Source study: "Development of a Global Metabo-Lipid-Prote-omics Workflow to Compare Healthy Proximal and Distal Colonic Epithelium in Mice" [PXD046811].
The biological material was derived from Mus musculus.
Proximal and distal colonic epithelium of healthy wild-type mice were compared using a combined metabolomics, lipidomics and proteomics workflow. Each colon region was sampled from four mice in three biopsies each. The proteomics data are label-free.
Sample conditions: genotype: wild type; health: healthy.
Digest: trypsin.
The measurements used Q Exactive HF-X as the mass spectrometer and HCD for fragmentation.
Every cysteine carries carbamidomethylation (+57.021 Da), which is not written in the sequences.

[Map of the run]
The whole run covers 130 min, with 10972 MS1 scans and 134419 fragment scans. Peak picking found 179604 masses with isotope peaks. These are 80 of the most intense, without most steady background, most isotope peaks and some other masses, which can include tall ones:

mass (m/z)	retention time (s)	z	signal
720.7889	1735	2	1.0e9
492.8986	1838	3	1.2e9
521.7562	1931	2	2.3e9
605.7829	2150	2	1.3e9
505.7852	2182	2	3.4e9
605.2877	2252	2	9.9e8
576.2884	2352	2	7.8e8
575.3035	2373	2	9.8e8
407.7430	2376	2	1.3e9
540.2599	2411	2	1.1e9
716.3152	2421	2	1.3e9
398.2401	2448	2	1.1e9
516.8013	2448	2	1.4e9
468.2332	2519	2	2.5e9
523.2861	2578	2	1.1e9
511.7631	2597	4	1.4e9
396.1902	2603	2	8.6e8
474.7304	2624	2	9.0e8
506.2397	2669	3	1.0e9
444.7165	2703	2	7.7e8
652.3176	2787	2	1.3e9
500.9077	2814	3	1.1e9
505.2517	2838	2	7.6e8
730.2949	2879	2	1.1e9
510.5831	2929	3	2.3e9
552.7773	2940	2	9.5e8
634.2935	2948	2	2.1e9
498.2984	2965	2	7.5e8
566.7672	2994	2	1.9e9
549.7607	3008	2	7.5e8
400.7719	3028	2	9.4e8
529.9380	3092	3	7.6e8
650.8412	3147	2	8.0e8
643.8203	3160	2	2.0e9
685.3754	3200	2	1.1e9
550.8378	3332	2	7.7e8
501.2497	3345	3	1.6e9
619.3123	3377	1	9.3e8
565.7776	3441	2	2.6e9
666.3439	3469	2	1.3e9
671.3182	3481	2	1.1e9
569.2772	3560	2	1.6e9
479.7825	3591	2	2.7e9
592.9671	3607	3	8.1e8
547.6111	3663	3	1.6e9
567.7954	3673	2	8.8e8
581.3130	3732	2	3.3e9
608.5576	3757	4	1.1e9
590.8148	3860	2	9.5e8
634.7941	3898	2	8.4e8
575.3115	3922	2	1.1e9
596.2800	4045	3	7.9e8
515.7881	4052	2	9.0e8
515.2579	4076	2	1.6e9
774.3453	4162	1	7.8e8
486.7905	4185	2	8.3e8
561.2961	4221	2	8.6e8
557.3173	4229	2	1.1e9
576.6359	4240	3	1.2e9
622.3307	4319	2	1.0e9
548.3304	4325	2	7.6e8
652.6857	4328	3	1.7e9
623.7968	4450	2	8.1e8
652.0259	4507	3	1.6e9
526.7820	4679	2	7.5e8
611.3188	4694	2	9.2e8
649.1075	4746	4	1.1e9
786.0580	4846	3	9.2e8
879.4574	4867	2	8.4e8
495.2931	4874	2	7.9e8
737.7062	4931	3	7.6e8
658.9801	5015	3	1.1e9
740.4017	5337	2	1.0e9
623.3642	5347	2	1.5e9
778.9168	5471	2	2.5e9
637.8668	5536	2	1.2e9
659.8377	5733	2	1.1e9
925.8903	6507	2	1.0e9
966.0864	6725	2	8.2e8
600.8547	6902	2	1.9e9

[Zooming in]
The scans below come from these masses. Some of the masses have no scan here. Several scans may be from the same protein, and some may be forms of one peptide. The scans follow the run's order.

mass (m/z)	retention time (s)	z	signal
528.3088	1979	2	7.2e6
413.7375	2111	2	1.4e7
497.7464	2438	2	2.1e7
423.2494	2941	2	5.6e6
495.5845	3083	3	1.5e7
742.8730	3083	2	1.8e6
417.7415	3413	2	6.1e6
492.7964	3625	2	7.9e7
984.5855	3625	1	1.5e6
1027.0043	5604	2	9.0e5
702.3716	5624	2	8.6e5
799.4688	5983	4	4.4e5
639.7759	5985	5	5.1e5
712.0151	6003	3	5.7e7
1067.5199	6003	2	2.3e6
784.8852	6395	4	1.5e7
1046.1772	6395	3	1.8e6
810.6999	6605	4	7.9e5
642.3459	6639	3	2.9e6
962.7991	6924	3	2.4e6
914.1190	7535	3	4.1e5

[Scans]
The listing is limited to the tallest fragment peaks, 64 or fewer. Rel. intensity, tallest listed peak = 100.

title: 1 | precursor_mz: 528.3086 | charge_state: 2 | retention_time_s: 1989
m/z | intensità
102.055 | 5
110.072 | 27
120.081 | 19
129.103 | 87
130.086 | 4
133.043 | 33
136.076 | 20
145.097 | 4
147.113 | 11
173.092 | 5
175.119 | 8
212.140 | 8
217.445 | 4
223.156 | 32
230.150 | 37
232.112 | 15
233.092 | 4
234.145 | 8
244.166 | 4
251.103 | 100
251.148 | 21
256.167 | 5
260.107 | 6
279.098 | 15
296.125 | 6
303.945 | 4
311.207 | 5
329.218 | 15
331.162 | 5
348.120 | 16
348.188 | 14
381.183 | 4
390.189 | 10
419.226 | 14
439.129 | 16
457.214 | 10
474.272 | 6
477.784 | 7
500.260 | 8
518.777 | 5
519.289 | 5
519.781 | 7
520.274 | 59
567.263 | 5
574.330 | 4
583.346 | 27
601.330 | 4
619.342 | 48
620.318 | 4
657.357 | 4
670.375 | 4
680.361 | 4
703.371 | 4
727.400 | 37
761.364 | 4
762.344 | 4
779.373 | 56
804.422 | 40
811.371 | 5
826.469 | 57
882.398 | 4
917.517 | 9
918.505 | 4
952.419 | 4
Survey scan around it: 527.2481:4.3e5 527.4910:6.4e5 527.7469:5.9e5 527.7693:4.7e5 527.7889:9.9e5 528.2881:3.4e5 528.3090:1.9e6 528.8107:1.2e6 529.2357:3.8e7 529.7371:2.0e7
Sequence: TKVGSPPLEK (0.99)
Source protein: Trifunctional enzyme subunit beta, mitochondrial (Hadhb, Q99JY0)
Peak assignments:
147.113	y1
583.346	y5
670.375	y6
727.400	y7
826.469	y8
477.784	y9 2+
230.150	b2
329.218	b3
129.103	y1-H2O
130.086	y1-NH3
212.140	b2-H2O
311.207	b3-H2O
102.055	immonium E
Apparently also in the isolation window: DYCVTANSK (2+, m/z 529.23): y2 234.145, b2 279.098, y3 348.188, y4 419.226, b3 439.129, y5 520.274, y6 619.342, y7 779.373

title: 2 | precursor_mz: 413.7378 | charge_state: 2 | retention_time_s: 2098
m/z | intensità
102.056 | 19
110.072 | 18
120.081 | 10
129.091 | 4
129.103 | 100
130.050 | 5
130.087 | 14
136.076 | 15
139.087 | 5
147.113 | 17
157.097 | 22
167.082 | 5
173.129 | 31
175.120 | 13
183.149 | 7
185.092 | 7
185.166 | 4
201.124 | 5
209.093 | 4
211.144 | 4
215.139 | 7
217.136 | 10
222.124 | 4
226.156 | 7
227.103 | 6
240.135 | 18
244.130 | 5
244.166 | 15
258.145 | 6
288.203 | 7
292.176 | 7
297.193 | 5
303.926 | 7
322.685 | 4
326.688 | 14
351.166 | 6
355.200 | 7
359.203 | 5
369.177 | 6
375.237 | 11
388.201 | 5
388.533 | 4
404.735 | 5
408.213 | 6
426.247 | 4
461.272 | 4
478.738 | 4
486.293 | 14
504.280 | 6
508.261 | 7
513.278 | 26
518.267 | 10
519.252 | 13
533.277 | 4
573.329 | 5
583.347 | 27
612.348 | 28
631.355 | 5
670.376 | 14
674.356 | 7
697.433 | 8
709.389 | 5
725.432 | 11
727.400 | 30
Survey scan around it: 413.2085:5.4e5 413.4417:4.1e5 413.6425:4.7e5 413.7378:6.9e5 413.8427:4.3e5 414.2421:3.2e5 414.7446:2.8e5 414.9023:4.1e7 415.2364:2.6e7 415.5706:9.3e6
Against scan 1, this peptide measures about 229.14 Da lighter. Shared peaks include scan 1's y1, y5, y6 and y7.
Sequence: VGSPPLEK (0.99)
Source protein: Trifunctional enzyme subunit beta, mitochondrial (Hadhb, Q99JY0)
Peak assignments:
147.113	y1
486.293	y4
583.347	y5
292.176	y5 2+
670.376	y6
727.400	y7
157.097	b2
244.130	b3
130.087	y1-NH3
258.145	y2-H2O
326.688	y6-H2O 2+
709.389	y7-H2O
355.200	y7-H2O 2+
139.087	b2-H2O
129.103	a2
404.735	parent-H2O 2+
167.082	internal SP-H2O
183.149	internal PL-CO
185.092	internal SP
211.144	internal PL
102.056	immonium E

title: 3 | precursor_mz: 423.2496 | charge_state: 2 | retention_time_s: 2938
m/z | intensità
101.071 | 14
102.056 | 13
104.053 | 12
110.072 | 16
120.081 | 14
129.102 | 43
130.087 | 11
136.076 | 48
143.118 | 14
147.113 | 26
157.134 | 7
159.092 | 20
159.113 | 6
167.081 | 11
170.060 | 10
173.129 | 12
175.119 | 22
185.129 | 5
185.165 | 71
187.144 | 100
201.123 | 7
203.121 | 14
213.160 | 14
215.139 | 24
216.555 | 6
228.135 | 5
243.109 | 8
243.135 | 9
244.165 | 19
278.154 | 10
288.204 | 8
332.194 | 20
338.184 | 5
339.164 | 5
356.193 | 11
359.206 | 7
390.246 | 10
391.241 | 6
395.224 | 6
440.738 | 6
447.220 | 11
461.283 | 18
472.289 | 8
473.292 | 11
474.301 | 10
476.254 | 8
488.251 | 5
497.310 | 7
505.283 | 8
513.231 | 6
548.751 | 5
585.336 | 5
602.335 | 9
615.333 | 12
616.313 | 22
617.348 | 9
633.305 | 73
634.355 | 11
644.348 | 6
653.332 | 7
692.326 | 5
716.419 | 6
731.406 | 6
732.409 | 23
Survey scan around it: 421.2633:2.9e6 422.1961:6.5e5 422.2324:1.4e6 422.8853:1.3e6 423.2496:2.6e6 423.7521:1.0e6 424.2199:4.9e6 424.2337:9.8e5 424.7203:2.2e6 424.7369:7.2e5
Sequence: LVQNIMK (0.99)
Source protein: Cysteine desulfurase (Nfs1, Q9Z1J3)
Peak assignments:
147.113	y1
278.154	y2
391.241	y3
505.283	y4
732.409	y6
213.160	b2
129.102	y1-H2O
130.087	y1-NH3
488.251	y4-NH3
616.313	y5-NH3
185.165	a2
356.193	internal QNI
101.071	immonium Q
104.053	immonium M

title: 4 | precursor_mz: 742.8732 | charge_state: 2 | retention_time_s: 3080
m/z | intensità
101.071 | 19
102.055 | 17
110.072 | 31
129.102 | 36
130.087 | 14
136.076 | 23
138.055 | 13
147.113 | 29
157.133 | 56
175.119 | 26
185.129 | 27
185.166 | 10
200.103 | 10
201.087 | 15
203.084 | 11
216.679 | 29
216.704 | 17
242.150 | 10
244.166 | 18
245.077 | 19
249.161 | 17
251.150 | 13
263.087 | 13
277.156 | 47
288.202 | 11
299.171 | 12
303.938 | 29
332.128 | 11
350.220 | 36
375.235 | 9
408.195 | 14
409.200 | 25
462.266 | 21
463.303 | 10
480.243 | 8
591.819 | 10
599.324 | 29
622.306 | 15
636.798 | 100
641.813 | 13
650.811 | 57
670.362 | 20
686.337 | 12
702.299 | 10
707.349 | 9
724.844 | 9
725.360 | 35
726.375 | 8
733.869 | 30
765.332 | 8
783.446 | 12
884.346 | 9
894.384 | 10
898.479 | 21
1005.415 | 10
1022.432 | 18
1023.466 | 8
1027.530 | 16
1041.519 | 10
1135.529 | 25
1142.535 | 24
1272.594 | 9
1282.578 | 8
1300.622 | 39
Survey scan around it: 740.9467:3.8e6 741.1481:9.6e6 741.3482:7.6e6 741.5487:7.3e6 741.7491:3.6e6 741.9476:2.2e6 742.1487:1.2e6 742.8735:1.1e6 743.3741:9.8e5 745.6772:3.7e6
Sequence: AIGTDEDLAHSSIR (0.99)
Source protein: Cysteine desulfurase (Nfs1, Q9Z1J3)
Peak assignments:
175.119	y1
288.202	y2
375.235	y3
462.266	y4
599.324	y5
670.362	y6
783.446	y7
898.479	y8
1027.530	y9
1142.535	y10
622.306	y11 2+
1300.622	y12
650.811	y12 2+
707.349	y13 2+
185.129	b2
242.150	b3
702.299	b7
1023.466	b10
1282.578	y12-H2O
641.813	y12-H2O 2+
157.133	a2
733.869	parent-H2O 2+
102.055	immonium E
110.072	immonium H

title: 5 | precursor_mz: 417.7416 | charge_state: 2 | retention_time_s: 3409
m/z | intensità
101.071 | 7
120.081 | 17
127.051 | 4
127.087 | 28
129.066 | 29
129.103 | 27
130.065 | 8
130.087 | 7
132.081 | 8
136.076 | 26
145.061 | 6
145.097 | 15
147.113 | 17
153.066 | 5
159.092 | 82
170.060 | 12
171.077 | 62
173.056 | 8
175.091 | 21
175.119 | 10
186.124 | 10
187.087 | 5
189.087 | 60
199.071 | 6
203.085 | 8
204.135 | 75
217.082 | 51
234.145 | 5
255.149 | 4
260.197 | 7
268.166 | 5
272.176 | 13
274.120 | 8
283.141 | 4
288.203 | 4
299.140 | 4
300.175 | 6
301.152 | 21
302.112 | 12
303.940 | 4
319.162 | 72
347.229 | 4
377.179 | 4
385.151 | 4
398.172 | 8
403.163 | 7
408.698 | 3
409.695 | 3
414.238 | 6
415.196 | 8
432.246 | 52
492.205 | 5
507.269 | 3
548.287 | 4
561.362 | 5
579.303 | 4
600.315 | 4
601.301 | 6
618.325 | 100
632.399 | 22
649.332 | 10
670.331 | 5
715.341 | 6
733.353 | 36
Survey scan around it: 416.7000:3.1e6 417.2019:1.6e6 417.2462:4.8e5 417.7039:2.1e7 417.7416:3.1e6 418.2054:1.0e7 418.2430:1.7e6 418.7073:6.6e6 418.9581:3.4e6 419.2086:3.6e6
Sequence: AMATLLSK (0.90)
Source protein: Solute carrier family 12 member 2 (Slc12a2, P55012)
Peak assignments:
147.113	y1
234.145	y2
347.229	y3
561.362	y5
632.399	y6
203.085	b2
274.120	b3
129.103	y1-H2O
130.087	y1-NH3
272.176	y5-H2O 2+
175.091	a2
Apparently also in the isolation window: TDWLDGK (2+, m/z 417.70): y2 204.135, b2 217.082, y3 319.162, b3 403.163, y4 432.246, y5 618.325, y6 733.353

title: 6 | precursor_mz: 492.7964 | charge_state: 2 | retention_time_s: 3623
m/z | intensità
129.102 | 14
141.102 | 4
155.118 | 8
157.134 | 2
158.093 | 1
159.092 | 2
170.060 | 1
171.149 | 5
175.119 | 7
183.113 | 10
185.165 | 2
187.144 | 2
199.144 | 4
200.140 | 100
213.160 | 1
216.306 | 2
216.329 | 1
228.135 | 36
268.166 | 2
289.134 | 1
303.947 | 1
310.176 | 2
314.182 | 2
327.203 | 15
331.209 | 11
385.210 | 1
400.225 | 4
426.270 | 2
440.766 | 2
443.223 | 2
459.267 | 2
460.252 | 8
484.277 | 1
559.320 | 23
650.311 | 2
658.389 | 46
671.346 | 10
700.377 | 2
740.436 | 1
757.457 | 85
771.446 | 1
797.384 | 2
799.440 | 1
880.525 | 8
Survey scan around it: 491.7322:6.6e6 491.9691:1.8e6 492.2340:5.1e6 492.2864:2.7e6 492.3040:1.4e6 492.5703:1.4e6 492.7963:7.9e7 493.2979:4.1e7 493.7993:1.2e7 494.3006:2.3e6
Sequence: NIVVVEGVR (0.99)
Source protein: Trifunctional enzyme subunit beta, mitochondrial (Hadhb, Q99JY0)
Peak assignments:
175.119	y1
331.209	y3
460.252	y4
559.320	y5
658.389	y6
757.457	y7
228.135	b2
327.203	b3
426.270	b4
158.093	y1-NH3
314.182	y3-NH3
443.223	y4-NH3
740.436	y7-NH3
310.176	b3-NH3
200.140	a2
484.277	parent-NH3 2+
171.149	internal VV-CO
185.165	internal IV-CO
199.144	internal VV
213.160	internal IV
385.210	internal VVEG

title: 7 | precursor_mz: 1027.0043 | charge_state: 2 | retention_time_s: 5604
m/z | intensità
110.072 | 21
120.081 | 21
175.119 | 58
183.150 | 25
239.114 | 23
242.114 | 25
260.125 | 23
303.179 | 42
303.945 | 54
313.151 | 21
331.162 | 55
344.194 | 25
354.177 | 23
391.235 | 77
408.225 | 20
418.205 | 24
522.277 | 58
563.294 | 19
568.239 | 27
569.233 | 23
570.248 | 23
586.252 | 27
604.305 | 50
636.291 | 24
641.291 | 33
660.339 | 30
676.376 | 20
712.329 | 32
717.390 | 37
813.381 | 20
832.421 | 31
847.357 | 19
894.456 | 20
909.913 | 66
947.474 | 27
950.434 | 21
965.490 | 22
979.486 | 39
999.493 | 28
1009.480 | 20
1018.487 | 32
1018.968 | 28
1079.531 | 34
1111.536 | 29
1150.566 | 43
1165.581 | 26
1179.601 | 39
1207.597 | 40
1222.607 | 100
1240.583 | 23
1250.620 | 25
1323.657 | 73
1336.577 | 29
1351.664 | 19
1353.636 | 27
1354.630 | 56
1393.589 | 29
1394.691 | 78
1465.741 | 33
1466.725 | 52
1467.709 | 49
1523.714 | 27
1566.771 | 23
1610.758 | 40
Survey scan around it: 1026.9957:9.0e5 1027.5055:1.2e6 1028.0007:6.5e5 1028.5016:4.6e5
Sequence: GTGGVDTAATGSVFDISNLDR (0.90)
Source protein: Creatine kinase U-type, mitochondrial (Ckmt1, P30275)
Peak assignments:
175.119	y1
604.305	y5
717.390	y6
832.421	y7
979.486	y8
1165.581	y10
1222.607	y11
1323.657	y12
1394.691	y13
1465.741	y14
1566.771	y15
354.177	b5-H2O
570.248	b7-H2O
641.291	b8-H2O
712.329	b9-H2O
813.381	b10-H2O
1018.487	parent-NH3 2+
120.081	immonium F

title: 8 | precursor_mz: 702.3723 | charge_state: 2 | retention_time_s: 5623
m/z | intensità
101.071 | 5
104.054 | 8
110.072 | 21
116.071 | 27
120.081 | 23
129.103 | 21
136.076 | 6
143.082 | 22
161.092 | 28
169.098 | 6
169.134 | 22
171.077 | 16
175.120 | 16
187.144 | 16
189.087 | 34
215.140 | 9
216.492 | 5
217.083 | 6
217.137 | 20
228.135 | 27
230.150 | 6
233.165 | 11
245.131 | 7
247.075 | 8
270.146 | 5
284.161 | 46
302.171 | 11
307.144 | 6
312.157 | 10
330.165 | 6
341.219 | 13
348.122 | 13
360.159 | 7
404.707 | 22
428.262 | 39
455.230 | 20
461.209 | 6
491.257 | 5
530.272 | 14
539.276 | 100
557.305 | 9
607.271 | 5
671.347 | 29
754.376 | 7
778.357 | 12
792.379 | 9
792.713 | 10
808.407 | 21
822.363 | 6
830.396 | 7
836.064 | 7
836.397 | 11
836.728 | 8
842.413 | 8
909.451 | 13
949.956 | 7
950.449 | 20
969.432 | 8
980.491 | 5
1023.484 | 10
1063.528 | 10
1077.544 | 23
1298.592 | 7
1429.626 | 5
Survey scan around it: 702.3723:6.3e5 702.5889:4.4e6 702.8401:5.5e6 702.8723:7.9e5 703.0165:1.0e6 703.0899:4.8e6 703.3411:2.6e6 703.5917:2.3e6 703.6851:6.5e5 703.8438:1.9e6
Sequence: INLLCQIEICK (0.90)
Source protein: Leukemia inhibitory factor receptor (Lifr, P42703)
Peak assignments:
307.144	y2
950.449	y7
1063.528	y8
228.135	b2
341.219	b3
129.103	y1-H2O
101.071	immonium Q

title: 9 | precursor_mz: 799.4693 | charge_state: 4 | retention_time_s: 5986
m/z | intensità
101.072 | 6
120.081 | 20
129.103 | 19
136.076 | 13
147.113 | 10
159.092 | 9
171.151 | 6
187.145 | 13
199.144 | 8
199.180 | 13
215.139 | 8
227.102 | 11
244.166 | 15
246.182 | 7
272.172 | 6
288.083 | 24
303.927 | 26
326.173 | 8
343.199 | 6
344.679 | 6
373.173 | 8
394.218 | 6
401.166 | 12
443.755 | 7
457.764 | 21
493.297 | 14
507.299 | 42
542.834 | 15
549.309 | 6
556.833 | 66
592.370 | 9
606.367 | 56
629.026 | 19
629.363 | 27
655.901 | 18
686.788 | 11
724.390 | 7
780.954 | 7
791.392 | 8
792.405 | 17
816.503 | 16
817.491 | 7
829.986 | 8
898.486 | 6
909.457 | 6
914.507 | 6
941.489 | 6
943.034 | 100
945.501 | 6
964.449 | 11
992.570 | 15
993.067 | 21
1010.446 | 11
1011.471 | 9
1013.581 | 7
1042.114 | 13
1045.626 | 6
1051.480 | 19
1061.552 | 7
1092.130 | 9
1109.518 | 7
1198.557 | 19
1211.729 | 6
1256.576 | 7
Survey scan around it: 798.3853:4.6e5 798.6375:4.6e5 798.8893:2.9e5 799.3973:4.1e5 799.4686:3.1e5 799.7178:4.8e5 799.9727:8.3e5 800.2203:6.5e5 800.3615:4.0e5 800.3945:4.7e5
Sequence: LLHKGHEVVVVVPEVSWQLTKPLNFVVK (0.90)
Source protein: UDP-glucuronosyltransferase 1A7 (Ugt1a7, Q6ZQM8)
Peak assignments:
147.113	y1
246.182	y2
606.367	y5
816.503	y7
829.986	y14 2+
943.034	y16 2+
629.026	y16 3+
992.570	y17 2+
1042.114	y18 2+
457.764	b8 2+
1013.581	b9
507.299	b9 2+
556.833	b10 2+
1211.729	b11
655.901	b12 2+
129.103	y1-H2O
199.180	a2
171.151	internal VV-CO
187.145	internal LT-CO
199.144	internal VV
215.139	internal LT
227.102	internal PE
326.173	internal VPE
343.199	internal QLT
101.072	immonium Q
120.081	immonium F
159.092	immonium W
629.363	y16 3+ isotope
993.067	y17 2+ isotope

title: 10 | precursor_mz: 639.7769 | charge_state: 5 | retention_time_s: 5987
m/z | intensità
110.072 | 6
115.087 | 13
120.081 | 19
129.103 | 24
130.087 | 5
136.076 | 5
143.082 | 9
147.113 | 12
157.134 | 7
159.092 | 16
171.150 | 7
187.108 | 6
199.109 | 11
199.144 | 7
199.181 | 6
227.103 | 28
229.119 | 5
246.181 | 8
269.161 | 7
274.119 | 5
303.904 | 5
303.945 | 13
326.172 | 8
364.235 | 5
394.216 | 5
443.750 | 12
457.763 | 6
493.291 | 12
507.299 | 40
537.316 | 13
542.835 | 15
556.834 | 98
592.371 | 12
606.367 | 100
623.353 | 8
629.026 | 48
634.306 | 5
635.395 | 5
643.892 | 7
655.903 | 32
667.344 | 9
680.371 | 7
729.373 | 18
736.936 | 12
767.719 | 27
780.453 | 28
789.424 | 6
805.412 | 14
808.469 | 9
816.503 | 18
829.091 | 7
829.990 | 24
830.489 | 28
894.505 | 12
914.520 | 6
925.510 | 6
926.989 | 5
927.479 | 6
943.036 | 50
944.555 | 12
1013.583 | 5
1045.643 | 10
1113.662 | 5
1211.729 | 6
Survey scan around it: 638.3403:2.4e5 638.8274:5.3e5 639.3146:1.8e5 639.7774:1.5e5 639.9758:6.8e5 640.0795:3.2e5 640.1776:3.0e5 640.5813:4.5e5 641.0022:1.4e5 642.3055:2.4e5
The same neutral mass as scan 9, in a different charge state and at about the same time. Recurring here: scan 9's b12 2+, y1, y2, y5, y7, y14 2+, y16 2+ and y16 3+.
Sequence: LLHKGHEVVVVVPEVSWQLTKPLNFVVK (0.99)
Source protein: UDP-glucuronosyltransferase 1A7 (Ugt1a7, Q6ZQM8)
Peak assignments:
147.113	y1
246.181	y2
606.367	y5
816.503	y7
1045.643	y9
643.892	y11 2+
736.936	y12 2+
780.453	y13 2+
829.990	y14 2+
894.505	y15 2+
943.036	y16 2+
629.026	y16 3+
944.555	y25 3+
364.235	b3
914.520	b8
457.763	b8 2+
1013.583	b9
507.299	b9 2+
556.834	b10 2+
1211.729	b11
655.903	b12 2+
129.103	y1-H2O
130.087	y1-NH3
199.181	a2
171.150	internal VV-CO
187.108	internal VS
199.109	internal PE-CO
199.144	internal VV
227.103	internal PE
229.119	internal EV
274.119	internal SW
326.172	internal VPE
110.072	immonium H
120.081	immonium F
159.092	immonium W
830.489	y14 2+ isotope

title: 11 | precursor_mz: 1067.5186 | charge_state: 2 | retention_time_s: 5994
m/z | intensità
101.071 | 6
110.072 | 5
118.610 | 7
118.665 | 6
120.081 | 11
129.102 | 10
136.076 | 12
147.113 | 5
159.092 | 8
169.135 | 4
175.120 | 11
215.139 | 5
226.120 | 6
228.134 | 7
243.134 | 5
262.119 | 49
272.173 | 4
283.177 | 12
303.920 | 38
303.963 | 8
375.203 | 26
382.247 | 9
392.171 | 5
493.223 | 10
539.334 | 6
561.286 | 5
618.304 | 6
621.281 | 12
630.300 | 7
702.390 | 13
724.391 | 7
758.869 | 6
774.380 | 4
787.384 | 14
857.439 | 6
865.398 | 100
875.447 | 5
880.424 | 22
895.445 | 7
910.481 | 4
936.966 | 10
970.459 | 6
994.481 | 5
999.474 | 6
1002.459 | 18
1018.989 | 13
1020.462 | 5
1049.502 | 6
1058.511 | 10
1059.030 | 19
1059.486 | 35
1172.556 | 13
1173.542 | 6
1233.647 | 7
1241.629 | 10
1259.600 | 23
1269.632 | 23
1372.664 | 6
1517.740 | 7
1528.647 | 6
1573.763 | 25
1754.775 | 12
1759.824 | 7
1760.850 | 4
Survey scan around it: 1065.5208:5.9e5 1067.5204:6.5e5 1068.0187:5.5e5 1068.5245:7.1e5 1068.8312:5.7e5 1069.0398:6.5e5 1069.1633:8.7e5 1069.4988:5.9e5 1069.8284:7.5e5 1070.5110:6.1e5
Sequence: FNIWGGSLSLGHPFGATGCR (0.99)
Source protein: Trifunctional enzyme subunit beta, mitochondrial (Hadhb, Q99JY0)
Peak assignments:
175.120	y1
392.171	y3
493.223	y4
621.281	y6
865.398	y8
1002.459	y9
1059.486	y10
1172.556	y11
1259.600	y12
630.300	y12 2+
1372.664	y13
758.869	y15 2+
1573.763	y16
787.384	y16 2+
1759.824	y17
880.424	y17 2+
936.966	y18 2+
262.119	b2
375.203	b3
561.286	b4
618.304	b5
875.447	b8
1269.632	b12
857.439	b8-H2O
1058.511	parent-H2O 2+
228.134	internal NI
110.072	immonium H
120.081	immonium F
159.092	immonium W

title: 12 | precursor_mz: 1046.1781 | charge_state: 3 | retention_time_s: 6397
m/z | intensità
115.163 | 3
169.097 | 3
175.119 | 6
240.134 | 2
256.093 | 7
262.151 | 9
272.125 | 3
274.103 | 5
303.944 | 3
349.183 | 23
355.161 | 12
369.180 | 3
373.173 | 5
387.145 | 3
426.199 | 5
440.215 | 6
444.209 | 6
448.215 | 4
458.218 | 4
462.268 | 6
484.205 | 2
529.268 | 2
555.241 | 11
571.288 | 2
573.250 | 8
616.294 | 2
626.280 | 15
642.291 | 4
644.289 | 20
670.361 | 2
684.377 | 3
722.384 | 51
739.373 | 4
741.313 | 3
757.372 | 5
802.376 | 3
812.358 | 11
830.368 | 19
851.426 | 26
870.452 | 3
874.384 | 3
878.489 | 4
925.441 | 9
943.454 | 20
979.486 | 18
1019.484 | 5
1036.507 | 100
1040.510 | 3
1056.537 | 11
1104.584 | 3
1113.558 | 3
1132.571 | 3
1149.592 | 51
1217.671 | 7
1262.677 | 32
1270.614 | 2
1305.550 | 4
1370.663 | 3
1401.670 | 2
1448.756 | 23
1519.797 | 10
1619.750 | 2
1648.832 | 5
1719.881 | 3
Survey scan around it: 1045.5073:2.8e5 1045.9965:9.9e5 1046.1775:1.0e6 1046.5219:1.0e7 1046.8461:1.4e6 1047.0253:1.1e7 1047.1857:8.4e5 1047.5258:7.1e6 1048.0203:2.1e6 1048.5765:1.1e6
Sequence: FRLNFLSPELPAVAEFSTNETMGHSADR (0.90)
Source protein: Trifunctional enzyme subunit beta, mitochondrial (Hadhb, Q99JY0)
Peak assignments:
175.119	y1
448.215	y4
642.291	y6
874.384	y8
1305.550	y12
878.489	b7
1104.584	b9
1217.671	b10
684.377	b12-H2O 2+
1040.510	parent-NH3 3+

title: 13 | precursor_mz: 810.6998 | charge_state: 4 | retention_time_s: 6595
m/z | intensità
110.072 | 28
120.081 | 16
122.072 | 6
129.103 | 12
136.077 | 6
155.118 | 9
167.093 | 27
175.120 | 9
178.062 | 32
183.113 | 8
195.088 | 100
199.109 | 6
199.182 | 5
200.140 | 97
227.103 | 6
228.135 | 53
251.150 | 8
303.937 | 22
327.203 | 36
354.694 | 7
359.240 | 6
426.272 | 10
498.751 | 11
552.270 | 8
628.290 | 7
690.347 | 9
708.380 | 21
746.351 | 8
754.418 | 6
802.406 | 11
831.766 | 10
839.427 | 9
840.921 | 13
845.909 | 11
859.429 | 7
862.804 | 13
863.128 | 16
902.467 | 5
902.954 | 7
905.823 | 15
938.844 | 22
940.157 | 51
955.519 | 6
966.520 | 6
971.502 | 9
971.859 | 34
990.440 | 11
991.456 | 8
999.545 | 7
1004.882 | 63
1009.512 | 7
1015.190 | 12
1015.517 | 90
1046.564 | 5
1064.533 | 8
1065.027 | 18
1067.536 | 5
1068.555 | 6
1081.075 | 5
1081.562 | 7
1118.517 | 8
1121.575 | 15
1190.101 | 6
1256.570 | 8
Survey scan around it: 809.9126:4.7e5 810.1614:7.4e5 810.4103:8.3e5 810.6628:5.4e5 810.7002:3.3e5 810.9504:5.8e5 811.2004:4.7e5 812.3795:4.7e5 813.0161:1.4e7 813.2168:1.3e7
Compared with scan 6, the neutral mass is about 2255.19 Da heavier. Shared peaks include scan 6's b2, b3, b4 and y1.
Sequence: NIVVVEGVRIPFLLSGTSYKDLMPHDLAR (0.99)
Source protein: Trifunctional enzyme subunit beta, mitochondrial (Hadhb, Q99JY0)
Peak assignments:
175.120	y1
359.240	y3
708.380	y6
354.694	y6 2+
839.427	y7
1067.536	y9
802.406	y14 2+
845.909	y15 2+
902.467	y16 2+
1081.075	y19 2+
862.804	y23 3+
905.823	y24 3+
938.844	y25 3+
971.859	y26 3+
1004.882	y27 3+
228.135	b2
327.203	b3
426.272	b4
200.140	a2
110.072	immonium H
120.081	immonium F
136.077	immonium Y

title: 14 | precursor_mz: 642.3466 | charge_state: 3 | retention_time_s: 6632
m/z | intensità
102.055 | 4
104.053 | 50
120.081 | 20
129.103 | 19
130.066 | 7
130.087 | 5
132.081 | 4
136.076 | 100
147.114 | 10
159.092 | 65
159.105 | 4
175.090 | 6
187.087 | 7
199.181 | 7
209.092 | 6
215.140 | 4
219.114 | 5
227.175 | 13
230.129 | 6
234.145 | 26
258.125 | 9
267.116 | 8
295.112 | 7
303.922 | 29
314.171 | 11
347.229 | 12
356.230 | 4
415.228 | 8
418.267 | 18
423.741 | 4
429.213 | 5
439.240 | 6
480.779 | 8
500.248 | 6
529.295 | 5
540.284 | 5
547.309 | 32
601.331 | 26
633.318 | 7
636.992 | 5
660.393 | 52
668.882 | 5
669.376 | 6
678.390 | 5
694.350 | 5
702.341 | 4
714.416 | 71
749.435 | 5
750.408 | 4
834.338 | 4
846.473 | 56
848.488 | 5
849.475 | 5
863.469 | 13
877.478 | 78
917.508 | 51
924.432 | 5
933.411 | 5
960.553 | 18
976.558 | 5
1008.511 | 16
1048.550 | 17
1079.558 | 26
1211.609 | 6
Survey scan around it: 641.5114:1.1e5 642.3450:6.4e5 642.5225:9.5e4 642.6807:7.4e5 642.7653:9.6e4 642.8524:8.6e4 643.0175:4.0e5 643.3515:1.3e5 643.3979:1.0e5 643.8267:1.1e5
Sequence: KGAVSSALYMAWLEALSK (0.99)
Source protein: Solute carrier family 12 member 2 (Slc12a2, P55012)
Peak assignments:
147.114	y1
234.145	y2
347.229	y3
418.267	y4
547.309	y5
660.393	y6
846.473	y7
423.741	y7 2+
917.508	y8
1048.550	y9
1211.609	y10
356.230	b4
601.331	b7
714.416	b8
877.478	b9
439.240	b9 2+
1008.511	b10
1079.558	b11
540.284	b11 2+
633.318	b12 2+
129.103	y1-H2O
130.087	y1-NH3
529.295	y5-H2O
415.228	y7-NH3 2+
230.129	internal AW-CO
258.125	internal AW
267.116	internal YM-CO
295.112	internal YM
314.171	internal LEA
429.213	internal WLE
500.248	internal AWLE
102.055	immonium E
104.053	immonium M
136.076	immonium Y
159.092	immonium W

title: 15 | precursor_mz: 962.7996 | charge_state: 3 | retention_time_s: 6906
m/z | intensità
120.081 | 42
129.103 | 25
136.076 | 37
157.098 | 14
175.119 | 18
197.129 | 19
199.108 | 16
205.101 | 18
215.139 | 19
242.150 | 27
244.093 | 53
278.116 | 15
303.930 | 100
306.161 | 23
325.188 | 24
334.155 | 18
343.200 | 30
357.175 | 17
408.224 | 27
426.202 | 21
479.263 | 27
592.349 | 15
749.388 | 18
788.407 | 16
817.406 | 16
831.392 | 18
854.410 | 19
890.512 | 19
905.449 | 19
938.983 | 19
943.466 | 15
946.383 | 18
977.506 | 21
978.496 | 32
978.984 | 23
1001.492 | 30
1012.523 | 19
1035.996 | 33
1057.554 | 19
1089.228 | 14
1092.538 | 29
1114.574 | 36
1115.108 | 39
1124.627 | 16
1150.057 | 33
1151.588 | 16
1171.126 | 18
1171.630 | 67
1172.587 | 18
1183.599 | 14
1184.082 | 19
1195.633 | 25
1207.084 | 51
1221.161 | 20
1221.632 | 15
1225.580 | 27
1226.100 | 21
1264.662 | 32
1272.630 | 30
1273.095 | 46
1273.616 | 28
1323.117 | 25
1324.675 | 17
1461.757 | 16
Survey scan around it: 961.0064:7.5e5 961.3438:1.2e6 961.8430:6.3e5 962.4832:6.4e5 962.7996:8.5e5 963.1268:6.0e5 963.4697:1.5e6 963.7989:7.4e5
Sequence: AGLTMNDIDAFEFHEAFSGQILANFK (0.99)
Source protein: Trifunctional enzyme subunit beta, mitochondrial (Hadhb, Q99JY0)
Peak assignments:
408.224	y3
479.263	y4
592.349	y5
890.512	y8
1124.627	y10
1195.633	y11
1324.675	y12
1461.757	y13
978.496	y17 2+
1035.996	y18 2+
1092.538	y19 2+
1150.057	y20 2+
1207.084	y21 2+
1323.117	y23 2+
242.150	b3
343.200	b4
129.103	y1-H2O
325.188	b4-H2O
120.081	immonium F

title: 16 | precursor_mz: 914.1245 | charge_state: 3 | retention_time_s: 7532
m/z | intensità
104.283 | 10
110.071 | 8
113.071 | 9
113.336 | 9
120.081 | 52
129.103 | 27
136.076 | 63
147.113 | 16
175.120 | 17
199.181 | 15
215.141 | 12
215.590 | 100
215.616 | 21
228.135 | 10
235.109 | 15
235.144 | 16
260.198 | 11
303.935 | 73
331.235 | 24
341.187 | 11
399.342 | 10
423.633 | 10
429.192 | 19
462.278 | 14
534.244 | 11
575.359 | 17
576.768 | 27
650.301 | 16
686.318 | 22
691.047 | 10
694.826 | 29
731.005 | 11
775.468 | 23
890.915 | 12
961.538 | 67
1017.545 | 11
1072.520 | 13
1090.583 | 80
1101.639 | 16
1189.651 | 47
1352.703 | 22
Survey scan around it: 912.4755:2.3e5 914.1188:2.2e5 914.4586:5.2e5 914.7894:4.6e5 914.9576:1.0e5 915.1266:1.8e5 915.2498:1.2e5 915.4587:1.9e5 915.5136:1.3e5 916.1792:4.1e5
Sequence: QHYPGCINLSFAYVEGESLLMALK (0.90)
Source protein: Cysteine desulfurase (Nfs1, Q9Z1J3)
Peak assignments:
147.113	y1
260.198	y2
331.235	y3
462.278	y4
575.359	y5
775.468	y7
961.538	y9
1090.583	y10
1189.651	y11
1352.703	y12
429.192	b3
694.826	b12 2+
129.103	y1-H2O
576.768	b10-H2O 2+
650.301	b11-H2O 2+
686.318	b12-NH3 2+
228.135	internal IN
235.109	internal SF
110.071	immonium H
120.081	immonium F
136.076	immonium Y

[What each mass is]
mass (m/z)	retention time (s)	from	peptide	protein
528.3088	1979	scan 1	TKVGSPPLEK	Hadhb
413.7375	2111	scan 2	VGSPPLEK	Hadhb
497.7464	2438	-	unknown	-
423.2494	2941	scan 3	LVQNIMK	Nfs1
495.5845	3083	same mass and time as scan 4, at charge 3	AIGTDEDLAHSSIR	Nfs1
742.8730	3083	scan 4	AIGTDEDLAHSSIR	Nfs1
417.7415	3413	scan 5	AMATLLSK	Slc12a2
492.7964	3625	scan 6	NIVVVEGVR	Hadhb
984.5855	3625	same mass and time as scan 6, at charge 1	NIVVVEGVR	Hadhb
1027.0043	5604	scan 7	GTGGVDTAATGSVFDISNLDR	Ckmt1
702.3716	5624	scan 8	INLLCQIEICK	Lifr
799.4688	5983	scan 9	LLHKGHEVVVVVPEVSWQLTKPLNFVVK	Ugt1a7
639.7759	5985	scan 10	LLHKGHEVVVVVPEVSWQLTKPLNFVVK	Ugt1a7
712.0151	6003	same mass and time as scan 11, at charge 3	FNIWGGSLSLGHPFGATGCR	Hadhb
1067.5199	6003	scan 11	FNIWGGSLSLGHPFGATGCR	Hadhb
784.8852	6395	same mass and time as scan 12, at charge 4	FRLNFLSPELPAVAEFSTNETMGHSADR	Hadhb
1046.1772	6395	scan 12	FRLNFLSPELPAVAEFSTNETMGHSADR	Hadhb
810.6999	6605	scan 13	NIVVVEGVRIPFLLSGTSYKDLMPHDLAR	Hadhb
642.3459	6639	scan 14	KGAVSSALYMAWLEALSK	Slc12a2
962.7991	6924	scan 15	AGLTMNDIDAFEFHEAFSGQILANFK	Hadhb
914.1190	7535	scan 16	QHYPGCINLSFAYVEGESLLMALK	Nfs1

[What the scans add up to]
- Scans 1, 2, 6, 11, 12, 13 and 15: 7 peptides of Trifunctional enzyme subunit beta, mitochondrial (Hadhb, Q99JY0). These scans cover residues 54-82, 203-230, 367-392 and 408-437 of its 475 residues.
- Scans 3, 4 and 16: 3 peptides of Cysteine desulfurase (Nfs1, Q9Z1J3). These scans cover residues 331-337, 350-373 and 396-409 of its 459 residues.
- Scans 5 and 14: 2 peptides of Solute carrier family 12 member 2 (Slc12a2, P55012). These scans cover residues 1064-1071 and 1168-1185 of its 1205 residues.